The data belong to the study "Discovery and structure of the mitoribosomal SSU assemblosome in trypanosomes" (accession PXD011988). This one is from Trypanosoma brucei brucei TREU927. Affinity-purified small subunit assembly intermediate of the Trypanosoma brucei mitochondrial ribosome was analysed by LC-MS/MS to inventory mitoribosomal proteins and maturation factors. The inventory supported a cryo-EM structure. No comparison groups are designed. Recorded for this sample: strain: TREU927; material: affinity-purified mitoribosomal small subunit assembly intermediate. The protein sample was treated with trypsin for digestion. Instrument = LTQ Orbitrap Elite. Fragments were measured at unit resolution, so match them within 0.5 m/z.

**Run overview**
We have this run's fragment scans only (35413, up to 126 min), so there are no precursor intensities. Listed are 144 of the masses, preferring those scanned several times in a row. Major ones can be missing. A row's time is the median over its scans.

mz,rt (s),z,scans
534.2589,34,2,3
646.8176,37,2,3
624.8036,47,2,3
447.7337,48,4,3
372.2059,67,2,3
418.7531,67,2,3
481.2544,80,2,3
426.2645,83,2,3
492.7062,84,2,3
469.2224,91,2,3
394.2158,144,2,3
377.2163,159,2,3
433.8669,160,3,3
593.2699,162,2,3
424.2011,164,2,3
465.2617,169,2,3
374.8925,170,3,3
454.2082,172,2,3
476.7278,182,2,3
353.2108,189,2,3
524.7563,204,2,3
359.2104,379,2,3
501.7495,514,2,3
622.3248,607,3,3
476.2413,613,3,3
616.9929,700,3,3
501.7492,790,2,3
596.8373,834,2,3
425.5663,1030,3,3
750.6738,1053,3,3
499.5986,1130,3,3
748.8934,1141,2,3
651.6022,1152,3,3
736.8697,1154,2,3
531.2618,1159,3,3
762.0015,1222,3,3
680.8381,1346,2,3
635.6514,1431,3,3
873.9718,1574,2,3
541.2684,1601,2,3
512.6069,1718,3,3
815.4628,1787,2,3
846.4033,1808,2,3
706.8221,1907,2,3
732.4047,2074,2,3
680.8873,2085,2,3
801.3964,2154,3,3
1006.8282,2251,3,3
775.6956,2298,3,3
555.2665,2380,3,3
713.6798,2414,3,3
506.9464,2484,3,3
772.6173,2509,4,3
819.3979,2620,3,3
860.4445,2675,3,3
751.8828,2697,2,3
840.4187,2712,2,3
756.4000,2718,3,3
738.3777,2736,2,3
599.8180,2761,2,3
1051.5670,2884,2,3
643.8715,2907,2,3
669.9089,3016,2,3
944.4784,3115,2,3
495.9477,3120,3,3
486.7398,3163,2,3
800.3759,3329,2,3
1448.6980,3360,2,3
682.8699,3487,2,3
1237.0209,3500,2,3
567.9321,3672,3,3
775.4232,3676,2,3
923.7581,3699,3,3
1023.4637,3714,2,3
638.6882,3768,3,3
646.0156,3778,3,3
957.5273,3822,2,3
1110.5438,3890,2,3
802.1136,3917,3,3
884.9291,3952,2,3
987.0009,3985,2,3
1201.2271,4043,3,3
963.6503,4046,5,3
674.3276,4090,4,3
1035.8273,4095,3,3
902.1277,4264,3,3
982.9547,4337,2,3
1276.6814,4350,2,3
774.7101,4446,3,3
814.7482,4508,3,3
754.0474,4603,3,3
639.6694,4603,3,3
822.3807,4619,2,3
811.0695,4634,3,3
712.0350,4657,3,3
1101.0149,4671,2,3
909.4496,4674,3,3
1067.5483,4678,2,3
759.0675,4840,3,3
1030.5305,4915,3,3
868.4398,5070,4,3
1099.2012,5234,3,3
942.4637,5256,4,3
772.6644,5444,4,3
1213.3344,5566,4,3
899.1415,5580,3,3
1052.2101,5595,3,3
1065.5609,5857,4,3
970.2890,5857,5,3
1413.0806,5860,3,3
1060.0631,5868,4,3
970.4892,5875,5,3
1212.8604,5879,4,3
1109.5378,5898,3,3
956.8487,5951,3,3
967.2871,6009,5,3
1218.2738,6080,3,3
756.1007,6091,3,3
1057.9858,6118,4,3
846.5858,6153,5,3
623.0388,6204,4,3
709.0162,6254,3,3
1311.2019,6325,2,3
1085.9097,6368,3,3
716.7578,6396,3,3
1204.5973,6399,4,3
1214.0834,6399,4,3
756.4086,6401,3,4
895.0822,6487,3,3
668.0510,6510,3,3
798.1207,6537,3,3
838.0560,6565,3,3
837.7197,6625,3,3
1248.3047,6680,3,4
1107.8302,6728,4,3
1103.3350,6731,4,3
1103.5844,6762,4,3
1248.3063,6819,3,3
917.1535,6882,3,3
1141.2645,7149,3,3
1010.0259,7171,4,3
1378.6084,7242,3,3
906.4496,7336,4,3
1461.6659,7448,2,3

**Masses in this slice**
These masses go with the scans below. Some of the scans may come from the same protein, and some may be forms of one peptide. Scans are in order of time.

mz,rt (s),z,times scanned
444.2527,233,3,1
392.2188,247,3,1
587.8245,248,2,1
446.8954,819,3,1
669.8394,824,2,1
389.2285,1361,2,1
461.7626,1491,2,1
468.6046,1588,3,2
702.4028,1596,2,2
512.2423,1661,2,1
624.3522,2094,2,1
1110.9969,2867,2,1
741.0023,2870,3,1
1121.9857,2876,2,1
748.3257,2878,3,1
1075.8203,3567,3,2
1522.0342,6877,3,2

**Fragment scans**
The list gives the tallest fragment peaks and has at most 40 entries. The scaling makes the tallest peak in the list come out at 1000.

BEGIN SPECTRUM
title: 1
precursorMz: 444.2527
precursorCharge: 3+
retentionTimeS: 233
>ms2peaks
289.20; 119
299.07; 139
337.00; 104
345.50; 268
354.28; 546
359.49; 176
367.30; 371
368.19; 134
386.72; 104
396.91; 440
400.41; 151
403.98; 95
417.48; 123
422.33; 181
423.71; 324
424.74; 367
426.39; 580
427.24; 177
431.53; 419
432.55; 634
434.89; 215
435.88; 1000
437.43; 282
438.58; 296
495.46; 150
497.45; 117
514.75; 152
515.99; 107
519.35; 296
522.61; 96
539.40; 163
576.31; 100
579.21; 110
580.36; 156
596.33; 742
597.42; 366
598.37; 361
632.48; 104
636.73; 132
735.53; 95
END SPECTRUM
Ranking:
1. RLLNTHGIHNR	firm, 99%
Protein: 30S ribosomal protein S8, putative (Tb10.389.0130, Q388R7)
Assigned peaks: y2 = 289.20; y6²⁺ = 367.30; b7²⁺ = 396.91; y3 = 426.39; y3 13C = 427.24; parent-H2O³⁺ = 438.58; b4 = 497.45; y4 = 539.40; y5 = 596.33; y5 13C = 597.42; b6 = 735.53

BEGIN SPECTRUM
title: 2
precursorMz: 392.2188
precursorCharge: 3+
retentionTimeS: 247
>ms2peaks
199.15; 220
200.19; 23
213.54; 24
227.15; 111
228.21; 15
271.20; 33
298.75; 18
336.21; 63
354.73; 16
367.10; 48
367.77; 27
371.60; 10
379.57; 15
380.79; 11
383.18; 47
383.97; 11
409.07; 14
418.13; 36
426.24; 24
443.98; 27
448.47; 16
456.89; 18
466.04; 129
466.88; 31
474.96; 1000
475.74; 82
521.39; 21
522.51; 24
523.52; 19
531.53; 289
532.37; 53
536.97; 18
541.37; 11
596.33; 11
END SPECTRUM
Ranking:
1. LLNTHGIHNR	firm, 99%
Protein: 30S ribosomal protein S8, putative (Tb10.389.0130, Q388R7)
Assigned peaks: a2 = 199.15; b2 = 227.15; y2-H2O = 271.20; y3 = 426.24; b8²⁺ = 443.98; y8-H2O²⁺ = 466.04; y8²⁺ = 474.96; y4-H2O = 521.39; y9²⁺ = 531.53

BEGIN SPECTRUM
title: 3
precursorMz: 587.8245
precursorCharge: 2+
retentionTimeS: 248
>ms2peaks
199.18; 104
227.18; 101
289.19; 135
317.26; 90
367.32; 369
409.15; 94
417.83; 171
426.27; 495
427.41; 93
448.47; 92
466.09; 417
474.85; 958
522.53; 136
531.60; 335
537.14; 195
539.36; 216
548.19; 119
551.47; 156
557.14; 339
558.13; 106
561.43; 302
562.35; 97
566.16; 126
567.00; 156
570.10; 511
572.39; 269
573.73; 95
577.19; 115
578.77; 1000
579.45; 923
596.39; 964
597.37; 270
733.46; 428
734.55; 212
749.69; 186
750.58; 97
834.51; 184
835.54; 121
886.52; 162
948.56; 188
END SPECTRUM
Same neutral mass as scan 2, at another charge and at about the same time. Recurring here: scan 2's b2, y3, y8²⁺ and y9²⁺.
Ranking:
1. LLNTHGIHNR	firm, 99%
Protein: 30S ribosomal protein S8, putative (Tb10.389.0130, Q388R7)
Assigned peaks: a2 = 199.18; b2 = 227.18; y2 = 289.19; y6²⁺ = 367.32; y7²⁺ = 417.83; y3 = 426.27; y3 13C = 427.41; y8²⁺ = 474.85; y9²⁺ = 531.60; y4 = 539.36; b5-H2O = 561.43; parent-H2O²⁺ = 578.77; y5 = 596.39; y5 13C = 597.37; y6 = 733.46; y6 13C = 734.55; y7 = 834.51; y7 13C = 835.54; b8 = 886.52; y8 = 948.56

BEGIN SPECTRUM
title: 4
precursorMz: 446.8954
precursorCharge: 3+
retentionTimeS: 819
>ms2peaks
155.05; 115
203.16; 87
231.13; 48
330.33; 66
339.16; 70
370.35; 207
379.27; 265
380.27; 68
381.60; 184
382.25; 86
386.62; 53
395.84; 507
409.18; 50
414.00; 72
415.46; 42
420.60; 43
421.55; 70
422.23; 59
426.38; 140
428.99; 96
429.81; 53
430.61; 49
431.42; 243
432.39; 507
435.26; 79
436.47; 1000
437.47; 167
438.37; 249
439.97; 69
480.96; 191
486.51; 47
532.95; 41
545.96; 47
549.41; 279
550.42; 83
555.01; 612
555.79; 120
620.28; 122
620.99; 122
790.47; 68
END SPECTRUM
Ranking:
1. VMHDHGLVAGFR	firm, 99%
Protein: 30S ribosomal protein S8, putative (Tb10.389.0130, Q388R7)
Assigned peaks: a2 = 203.16; b2 = 231.13; b6-H2O²⁺ = 330.33; b6²⁺ = 339.16; y10³⁺ = 370.35; y3 = 379.27; y3 13C = 380.27; b7²⁺ = 395.84; y8²⁺ = 428.99; y4-H2O = 432.39; b8-H2O²⁺ = 436.47; b9²⁺ = 480.96; y9²⁺ = 486.51; y10-H2O²⁺ = 545.96; y5 = 549.41; y5 13C = 550.42; y10²⁺ = 555.01; b5 or y11²⁺ = 620.28; b7 = 790.47

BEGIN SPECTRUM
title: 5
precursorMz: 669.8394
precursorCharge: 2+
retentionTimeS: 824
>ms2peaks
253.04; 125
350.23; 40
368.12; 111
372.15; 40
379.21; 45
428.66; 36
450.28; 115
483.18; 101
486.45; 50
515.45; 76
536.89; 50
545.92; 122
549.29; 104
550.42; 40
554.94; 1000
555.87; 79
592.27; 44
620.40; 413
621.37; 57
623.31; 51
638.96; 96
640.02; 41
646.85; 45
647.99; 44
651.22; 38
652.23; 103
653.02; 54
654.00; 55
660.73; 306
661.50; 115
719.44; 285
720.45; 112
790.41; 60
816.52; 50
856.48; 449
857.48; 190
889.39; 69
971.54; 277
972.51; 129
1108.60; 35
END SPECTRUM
Same neutral mass as scan 4, in a different charge state and at about the same time. The peaks in common include that scan's b7, y3, y5, y8²⁺, y9²⁺ and y10²⁺.
Ranking:
1. VMHDHGLVAGFR	firm, 99%
Protein: 30S ribosomal protein S8, putative (Tb10.389.0130, Q388R7)
Assigned peaks: b3-H2O = 350.23; b3 = 368.12; y3 = 379.21; y8²⁺ = 428.66; y4 = 450.28; b4 = 483.18; y9²⁺ = 486.45; y10-H2O²⁺ = 545.92; y5 = 549.29; y5 13C = 550.42; y10²⁺ = 554.94; a5 = 592.27; y11²⁺ or b5 = 620.40; parent-H2O²⁺ = 660.73; y7 = 719.44; y7 13C = 720.45; b7 = 790.41; y8 = 856.48; y8 13C = 857.48; b8 = 889.39; y9 = 971.54; y9 13C = 972.51; y10 = 1108.60

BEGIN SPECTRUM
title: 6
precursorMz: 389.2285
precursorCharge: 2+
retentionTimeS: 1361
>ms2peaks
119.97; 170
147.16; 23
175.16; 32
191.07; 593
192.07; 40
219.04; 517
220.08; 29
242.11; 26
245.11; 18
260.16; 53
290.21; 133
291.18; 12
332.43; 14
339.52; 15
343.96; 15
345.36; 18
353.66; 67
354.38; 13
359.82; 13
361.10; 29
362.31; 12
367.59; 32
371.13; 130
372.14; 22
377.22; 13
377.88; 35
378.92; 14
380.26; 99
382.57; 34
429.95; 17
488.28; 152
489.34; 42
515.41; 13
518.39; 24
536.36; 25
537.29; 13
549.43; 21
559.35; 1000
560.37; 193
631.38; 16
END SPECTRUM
Ranking:
1. AFAVELK	good, 95%
Protein: 30S ribosomal protein S8, putative (Tb10.389.0130, Q388R7)
Assigned peaks: immonium F = 119.97; y1 = 147.16; a2 = 191.07; b2 = 219.04; y2-H2O = 242.11; y2 = 260.16; b3 = 290.21; y6²⁺ = 353.66; b4-H2O = 371.13; parent-H2O²⁺ = 380.26; y4 = 488.28; y4 13C = 489.34; b5 = 518.39; y5 = 559.35; y5 13C = 560.37; b6 = 631.38

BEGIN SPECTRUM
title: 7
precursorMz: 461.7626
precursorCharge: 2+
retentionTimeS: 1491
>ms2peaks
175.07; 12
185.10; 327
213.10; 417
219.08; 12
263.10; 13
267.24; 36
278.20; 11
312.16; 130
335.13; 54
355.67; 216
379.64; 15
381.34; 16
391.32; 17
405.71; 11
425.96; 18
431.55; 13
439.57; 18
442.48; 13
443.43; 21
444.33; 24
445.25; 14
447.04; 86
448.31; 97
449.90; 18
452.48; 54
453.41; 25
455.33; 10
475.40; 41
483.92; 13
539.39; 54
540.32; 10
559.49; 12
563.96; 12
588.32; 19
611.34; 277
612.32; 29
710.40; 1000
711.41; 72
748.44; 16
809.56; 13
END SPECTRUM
Ranking:
1. LVVYIC[+57.0215]R	firm, 99%
Protein: 30S ribosomal protein S8, putative (Tb10.389.0130, Q388R7)
Assigned peaks: a2 = 185.10; b2 = 213.10; b3 = 312.16; y2 = 335.13; y5²⁺ = 355.67; y3 = 448.31; b4 = 475.40; y4 = 611.34; y4 13C = 612.32; y5 = 710.40; y5 13C = 711.41

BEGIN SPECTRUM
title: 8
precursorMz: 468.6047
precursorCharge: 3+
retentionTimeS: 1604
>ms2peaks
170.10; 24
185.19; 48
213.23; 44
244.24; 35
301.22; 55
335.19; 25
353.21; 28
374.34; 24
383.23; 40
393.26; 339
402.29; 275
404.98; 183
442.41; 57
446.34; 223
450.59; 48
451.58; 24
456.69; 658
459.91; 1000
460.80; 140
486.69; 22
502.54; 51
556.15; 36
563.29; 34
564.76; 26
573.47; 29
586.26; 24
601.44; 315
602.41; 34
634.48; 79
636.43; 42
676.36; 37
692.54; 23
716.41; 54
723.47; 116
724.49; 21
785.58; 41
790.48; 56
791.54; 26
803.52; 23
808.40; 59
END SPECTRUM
Ranking:
1. RFVVVPSTIETR	firm, 99%
Protein: 30S ribosomal protein S8, putative (Tb10.389.0130, Q388R7)
Assigned peaks: b7²⁺ = 393.26; y7²⁺ = 402.29; y3 = 404.98; b4 = 502.54; b5 = 601.44; b7 = 785.58; y7 = 803.52

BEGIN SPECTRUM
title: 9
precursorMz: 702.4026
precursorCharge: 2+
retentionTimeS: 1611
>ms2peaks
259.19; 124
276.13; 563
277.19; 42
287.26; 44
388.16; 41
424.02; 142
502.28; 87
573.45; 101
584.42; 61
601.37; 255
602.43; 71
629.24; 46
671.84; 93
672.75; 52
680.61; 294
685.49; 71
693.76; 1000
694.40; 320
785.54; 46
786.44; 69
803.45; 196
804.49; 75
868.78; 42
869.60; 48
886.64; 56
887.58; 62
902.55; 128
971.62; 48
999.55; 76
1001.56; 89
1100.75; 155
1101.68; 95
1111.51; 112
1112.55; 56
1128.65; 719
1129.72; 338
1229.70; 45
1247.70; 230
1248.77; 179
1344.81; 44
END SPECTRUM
The same neutral mass as scan 8, in a different charge state and at about the same time. Shared peaks include that scan's b4, b5, b7 and y7.
Ranking:
1. RFVVVPSTIETR	firm, 99%
Protein: 30S ribosomal protein S8, putative (Tb10.389.0130, Q388R7)
Assigned peaks: y2-NH3 = 259.19; y2 or a2 = 276.13; b2-NH3 = 287.26; y3-NH3 = 388.16; b4 = 502.28; a5 = 573.45; b5-NH3 = 584.42; b5 = 601.37; b5 13C = 602.43; parent-H2O²⁺ = 693.76; b7 = 785.54; y7-NH3 = 786.44; y7 = 803.45; y7 13C = 804.49; b8-NH3 = 869.60; b8 = 886.64; y8 = 902.55; a9 = 971.62; b9 = 999.55; y9 = 1001.56; y10 = 1100.75; y10 13C = 1101.68; b10-NH3 = 1111.51; b10-NH3 13C = 1112.55; b10 = 1128.65; b10 13C = 1129.72; y11 = 1247.70; y11 13C = 1248.77

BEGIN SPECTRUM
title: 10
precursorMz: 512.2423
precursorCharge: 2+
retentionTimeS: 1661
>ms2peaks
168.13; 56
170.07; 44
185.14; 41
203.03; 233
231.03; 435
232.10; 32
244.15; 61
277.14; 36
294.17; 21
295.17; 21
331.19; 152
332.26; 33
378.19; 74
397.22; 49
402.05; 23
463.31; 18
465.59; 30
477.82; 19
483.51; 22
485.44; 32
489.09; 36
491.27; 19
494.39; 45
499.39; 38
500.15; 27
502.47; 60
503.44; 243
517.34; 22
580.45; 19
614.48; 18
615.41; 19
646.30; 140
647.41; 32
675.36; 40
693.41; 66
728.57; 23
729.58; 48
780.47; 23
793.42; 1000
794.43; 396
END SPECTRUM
Ranking:
1. TEFEWSPK	firm, 99%
Protein: 30S ribosomal protein S8, putative (Tb10.389.0130, Q388R7)
Assigned peaks: a2 = 203.03; b2 = 231.03; y2 = 244.15; y3 = 331.19; b3 = 378.19; y6²⁺ = 397.22; parent-H2O²⁺ = 503.44; y4 = 517.34; y5 = 646.30; y5 13C = 647.41; b5-H2O = 675.36; b5 = 693.41; y6 = 793.42; y6 13C = 794.43

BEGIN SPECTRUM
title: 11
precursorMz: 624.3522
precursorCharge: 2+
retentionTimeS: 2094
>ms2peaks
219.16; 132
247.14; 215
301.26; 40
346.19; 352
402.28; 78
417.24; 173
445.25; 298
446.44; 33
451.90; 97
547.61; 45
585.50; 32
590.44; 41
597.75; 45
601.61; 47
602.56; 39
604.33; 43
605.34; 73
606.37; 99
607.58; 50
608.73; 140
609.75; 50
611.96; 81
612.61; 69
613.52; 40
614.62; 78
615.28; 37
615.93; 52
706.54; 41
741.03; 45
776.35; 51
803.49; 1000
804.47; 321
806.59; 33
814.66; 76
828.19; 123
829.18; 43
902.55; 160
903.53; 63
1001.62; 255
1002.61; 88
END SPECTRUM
Against scan 9, the neutral mass is about 156.10 Da lighter. Recurring here: that scan's y7, y8 and y9. Shifted by that mass: scan 9's b4 to 346.19 (b3 here), b5 to 445.25 (b4 here).
Ranking:
1. FVVVPSTIETR	good, 90%
Protein: 30S ribosomal protein S8, putative (Tb10.389.0130, Q388R7)
Assigned peaks: a2 = 219.16; b2 = 247.14; b3 = 346.19; y7²⁺ = 402.28; a4 = 417.24; b4 = 445.25; b4 13C = 446.44; y8²⁺ = 451.90; y6 = 706.54; y7 = 803.49; y7 13C = 804.47; y8 = 902.55; y8 13C = 903.53; y9 = 1001.62; y9 13C = 1002.61

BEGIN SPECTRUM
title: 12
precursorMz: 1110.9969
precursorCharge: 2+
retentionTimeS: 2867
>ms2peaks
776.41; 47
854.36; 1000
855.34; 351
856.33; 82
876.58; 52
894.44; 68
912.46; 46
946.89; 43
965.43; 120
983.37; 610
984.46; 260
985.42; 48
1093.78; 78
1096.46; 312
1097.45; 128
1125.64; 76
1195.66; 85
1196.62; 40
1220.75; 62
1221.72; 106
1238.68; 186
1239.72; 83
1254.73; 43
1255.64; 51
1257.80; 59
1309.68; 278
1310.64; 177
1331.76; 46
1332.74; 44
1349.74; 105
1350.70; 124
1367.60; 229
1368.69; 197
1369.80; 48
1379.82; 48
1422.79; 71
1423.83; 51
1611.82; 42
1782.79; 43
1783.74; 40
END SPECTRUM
Ranking:
1. YFQGDSTINVIEPC[+57.0215]SYDGR	good, 90%
Protein: 30S ribosomal protein S8, putative (Tb10.389.0130, Q388R7)
Assigned peaks: y7 = 854.36; y7 13C = 855.34; b8-H2O = 894.44; b8 = 912.46; y8-H2O = 965.43; y8 = 983.37; y8 13C = 984.46; y9 = 1096.46; y9 13C = 1097.45; b10 = 1125.64; y10 = 1195.66; y10 13C = 1196.62; b11-H2O = 1220.75; b11-NH3 = 1221.72; b11 = 1238.68; b11 13C = 1239.72; y11 = 1309.68; y11 13C = 1310.64; b12-H2O = 1349.74; b12-NH3 = 1350.70; b12 = 1367.60; b12 13C = 1368.69; y12 = 1422.79; y12 13C = 1423.83; y16 = 1782.79; y16 13C = 1783.74

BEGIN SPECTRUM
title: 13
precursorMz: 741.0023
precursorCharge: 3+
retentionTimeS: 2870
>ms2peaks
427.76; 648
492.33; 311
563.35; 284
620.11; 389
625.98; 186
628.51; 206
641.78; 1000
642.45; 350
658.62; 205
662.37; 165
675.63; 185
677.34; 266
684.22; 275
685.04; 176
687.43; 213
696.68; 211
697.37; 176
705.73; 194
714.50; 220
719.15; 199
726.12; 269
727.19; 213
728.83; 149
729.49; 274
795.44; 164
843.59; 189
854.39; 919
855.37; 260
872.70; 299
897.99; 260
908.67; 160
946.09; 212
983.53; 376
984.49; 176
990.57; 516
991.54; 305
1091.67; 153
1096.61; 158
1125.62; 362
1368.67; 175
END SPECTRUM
The same neutral mass as scan 12, at another charge and at about the same time. The peaks in common include that scan's b10, y7, y8 and y9.
Ranking:
1. YFQGDSTINVIEPC[+57.0215]SYDGR	tentative, 60%
Protein: 30S ribosomal protein S8, putative (Tb10.389.0130, Q388R7), if the peptide is right
Assigned peaks: y7²⁺ = 427.76; y8²⁺ or y4-H2O = 492.33; b10²⁺ = 563.35; b11²⁺ = 620.11; b12-H2O²⁺ = 675.63; b12²⁺ = 684.22; y7 = 854.39; y7 13C = 855.37; y8 = 983.53; y8 13C = 984.49; y9 = 1096.61; b10 = 1125.62

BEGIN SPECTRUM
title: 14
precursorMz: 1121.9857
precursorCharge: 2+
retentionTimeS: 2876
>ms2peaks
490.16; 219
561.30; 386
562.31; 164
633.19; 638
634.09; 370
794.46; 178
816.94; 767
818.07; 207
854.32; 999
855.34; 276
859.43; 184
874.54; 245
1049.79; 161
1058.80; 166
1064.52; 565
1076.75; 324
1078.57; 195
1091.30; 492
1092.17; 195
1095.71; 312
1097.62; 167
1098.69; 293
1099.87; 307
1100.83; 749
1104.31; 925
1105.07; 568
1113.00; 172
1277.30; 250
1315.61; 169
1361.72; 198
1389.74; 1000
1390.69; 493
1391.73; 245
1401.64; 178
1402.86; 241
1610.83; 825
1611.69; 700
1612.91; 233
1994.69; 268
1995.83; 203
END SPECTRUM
Ranking: unknown

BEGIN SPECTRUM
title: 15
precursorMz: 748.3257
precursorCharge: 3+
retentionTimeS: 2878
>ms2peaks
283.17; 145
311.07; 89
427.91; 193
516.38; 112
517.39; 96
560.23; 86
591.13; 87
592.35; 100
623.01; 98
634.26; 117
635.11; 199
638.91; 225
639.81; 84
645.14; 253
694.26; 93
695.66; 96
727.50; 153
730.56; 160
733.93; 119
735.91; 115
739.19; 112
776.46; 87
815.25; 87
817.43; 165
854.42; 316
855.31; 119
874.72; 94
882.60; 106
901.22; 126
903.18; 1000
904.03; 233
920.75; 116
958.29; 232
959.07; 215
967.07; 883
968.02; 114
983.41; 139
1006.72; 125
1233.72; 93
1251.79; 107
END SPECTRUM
Ranking:
1. YFQGDSTINVIEPC[+57.0215]SYDGR with a sodium ion in place of a proton (+21.982 Da) (unlocalised)	tentative, 40%
Protein: 30S ribosomal protein S8, putative (Tb10.389.0130, Q388R7), if the peptide is right
Assigned peaks: a2 = 283.17; b2 = 311.07; y7²⁺ = 427.91; b12²⁺ = 695.66; y6-H2O = 739.19; y7 = 854.42; y7 13C = 855.31; y15²⁺ = 874.72; y16²⁺ = 903.18; y17²⁺ = 967.07; y8 = 983.41; b17²⁺ = 1006.72

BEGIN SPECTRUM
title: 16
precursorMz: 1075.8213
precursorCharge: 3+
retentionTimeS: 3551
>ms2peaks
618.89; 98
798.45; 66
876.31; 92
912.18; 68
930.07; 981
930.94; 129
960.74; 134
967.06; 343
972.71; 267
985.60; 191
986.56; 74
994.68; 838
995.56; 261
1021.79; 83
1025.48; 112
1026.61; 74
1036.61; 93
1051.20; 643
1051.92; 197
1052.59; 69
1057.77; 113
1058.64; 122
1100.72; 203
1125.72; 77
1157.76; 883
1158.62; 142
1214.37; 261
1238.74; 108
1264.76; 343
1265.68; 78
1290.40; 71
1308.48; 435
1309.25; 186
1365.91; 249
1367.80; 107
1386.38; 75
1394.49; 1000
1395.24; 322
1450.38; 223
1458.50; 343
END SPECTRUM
Compared with scan 12, this peptide measures about 1004.46 Da heavier. Recurring here: scan 12's b8, b10, b11 and b12.
Ranking:
1. YFQGDSTINVIEPC[+57.0215]SYDGRTEFEWSPK	firm, 99%
Protein: 30S ribosomal protein S8, putative (Tb10.389.0130, Q388R7)
Assigned peaks: y10²⁺ = 618.89; b8 = 912.18; y15²⁺ = 930.07; y25³⁺ = 972.71; y16-H2O²⁺ = 985.60; y16²⁺ = 994.68; y26³⁺ = 1021.79; y17²⁺ = 1051.20; y18²⁺ = 1100.72; b10 = 1125.72; y19²⁺ = 1157.76; y20²⁺ = 1214.37; b11 = 1238.74; y21²⁺ = 1264.76; b22²⁺ = 1290.40; y22²⁺ = 1308.48; y23²⁺ = 1365.91; b12 = 1367.80; y24²⁺ = 1394.49; y25²⁺ = 1458.50

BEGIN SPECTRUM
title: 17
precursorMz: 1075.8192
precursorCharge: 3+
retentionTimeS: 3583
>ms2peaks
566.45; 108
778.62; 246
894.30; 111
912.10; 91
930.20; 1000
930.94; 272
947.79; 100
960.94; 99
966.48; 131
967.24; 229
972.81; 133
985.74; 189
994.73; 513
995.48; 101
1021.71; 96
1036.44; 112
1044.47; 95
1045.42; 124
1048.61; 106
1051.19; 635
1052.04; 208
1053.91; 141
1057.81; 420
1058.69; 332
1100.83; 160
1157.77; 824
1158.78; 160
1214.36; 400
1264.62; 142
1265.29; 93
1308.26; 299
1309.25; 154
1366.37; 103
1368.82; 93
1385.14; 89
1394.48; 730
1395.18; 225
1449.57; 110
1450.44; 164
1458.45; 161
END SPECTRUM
Same precursor as scan 16. Recurring here: that scan's y19²⁺, y20²⁺, y21²⁺, y22²⁺, y24²⁺, y25²⁺, y25³⁺ and y26³⁺.
Ranking:
1. YFQGDSTINVIEPC[+57.0215]SYDGRTEFEWSPK	good, 90%
Protein: 30S ribosomal protein S8, putative (Tb10.389.0130, Q388R7)
Assigned peaks: b8-H2O = 894.30; y15²⁺ = 930.20; y25³⁺ = 972.81; y16²⁺ = 994.73; b17²⁺ = 995.48; y26³⁺ = 1021.71; y17²⁺ = 1051.19; y18²⁺ = 1100.83; y19²⁺ = 1157.77; y20²⁺ = 1214.36; y21²⁺ = 1264.62; y22²⁺ = 1308.26; y24-H2O²⁺ = 1385.14; y24²⁺ = 1394.48; y25²⁺ = 1458.45

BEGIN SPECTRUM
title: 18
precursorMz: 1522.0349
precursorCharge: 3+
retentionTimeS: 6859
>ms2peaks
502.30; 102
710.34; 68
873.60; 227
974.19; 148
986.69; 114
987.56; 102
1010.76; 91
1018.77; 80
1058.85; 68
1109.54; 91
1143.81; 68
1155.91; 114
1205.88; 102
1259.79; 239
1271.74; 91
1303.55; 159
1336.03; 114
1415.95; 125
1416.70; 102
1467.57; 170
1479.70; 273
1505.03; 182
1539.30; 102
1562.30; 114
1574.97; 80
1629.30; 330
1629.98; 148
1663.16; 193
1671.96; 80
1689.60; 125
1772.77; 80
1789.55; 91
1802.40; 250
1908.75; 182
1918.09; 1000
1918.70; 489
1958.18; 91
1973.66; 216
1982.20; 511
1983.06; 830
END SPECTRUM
Ranking: not identified

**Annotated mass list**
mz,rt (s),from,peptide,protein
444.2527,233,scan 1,RLLNTHGIHNR,"30S ribosomal protein S8, putative (Q388R7)"
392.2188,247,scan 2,LLNTHGIHNR,"30S ribosomal protein S8, putative (Q388R7)"
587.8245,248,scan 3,LLNTHGIHNR,"30S ribosomal protein S8, putative (Q388R7)"
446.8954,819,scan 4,VMHDHGLVAGFR,"30S ribosomal protein S8, putative (Q388R7)"
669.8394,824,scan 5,VMHDHGLVAGFR,"30S ribosomal protein S8, putative (Q388R7)"
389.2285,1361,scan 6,AFAVELK,"30S ribosomal protein S8, putative (Q388R7)"
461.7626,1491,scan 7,LVVYIC[+57.0215]R,"30S ribosomal protein S8, putative (Q388R7)"
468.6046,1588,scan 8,RFVVVPSTIETR,"30S ribosomal protein S8, putative (Q388R7)"
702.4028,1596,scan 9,RFVVVPSTIETR,"30S ribosomal protein S8, putative (Q388R7)"
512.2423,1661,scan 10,TEFEWSPK,"30S ribosomal protein S8, putative (Q388R7)"
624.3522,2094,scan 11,FVVVPSTIETR,"30S ribosomal protein S8, putative (Q388R7)"
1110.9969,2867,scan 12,YFQGDSTINVIEPC[+57.0215]SYDGR,"30S ribosomal protein S8, putative (Q388R7)"
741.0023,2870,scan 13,YFQGDSTINVIEPC[+57.0215]SYDGR (uncertain),"30S ribosomal protein S8, putative (Q388R7), if the peptide is right"
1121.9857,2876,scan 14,unassigned,-
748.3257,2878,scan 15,YFQGDSTINVIEPC[+57.0215]SYDGR with a sodium ion in place of a proton (+21.982 Da) (unlocalised) (only a guess),"30S ribosomal protein S8, putative (Q388R7), if the peptide is right"
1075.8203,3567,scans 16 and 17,YFQGDSTINVIEPC[+57.0215]SYDGRTEFEWSPK,"30S ribosomal protein S8, putative (Q388R7)"
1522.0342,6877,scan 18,unassigned,-

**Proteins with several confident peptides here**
- Scans 1, 2, 3, 4, 5, 6, 7, 8, 9, 10, 11, 12, 16 and 17: 10 peptides of 30S ribosomal protein S8, putative (Tb10.389.0130, Q388R7). These scans cover residues 168-179, 184-195, 202-235 and 239-256 of its 282 residues. Scans 13 and 15 may belong here too.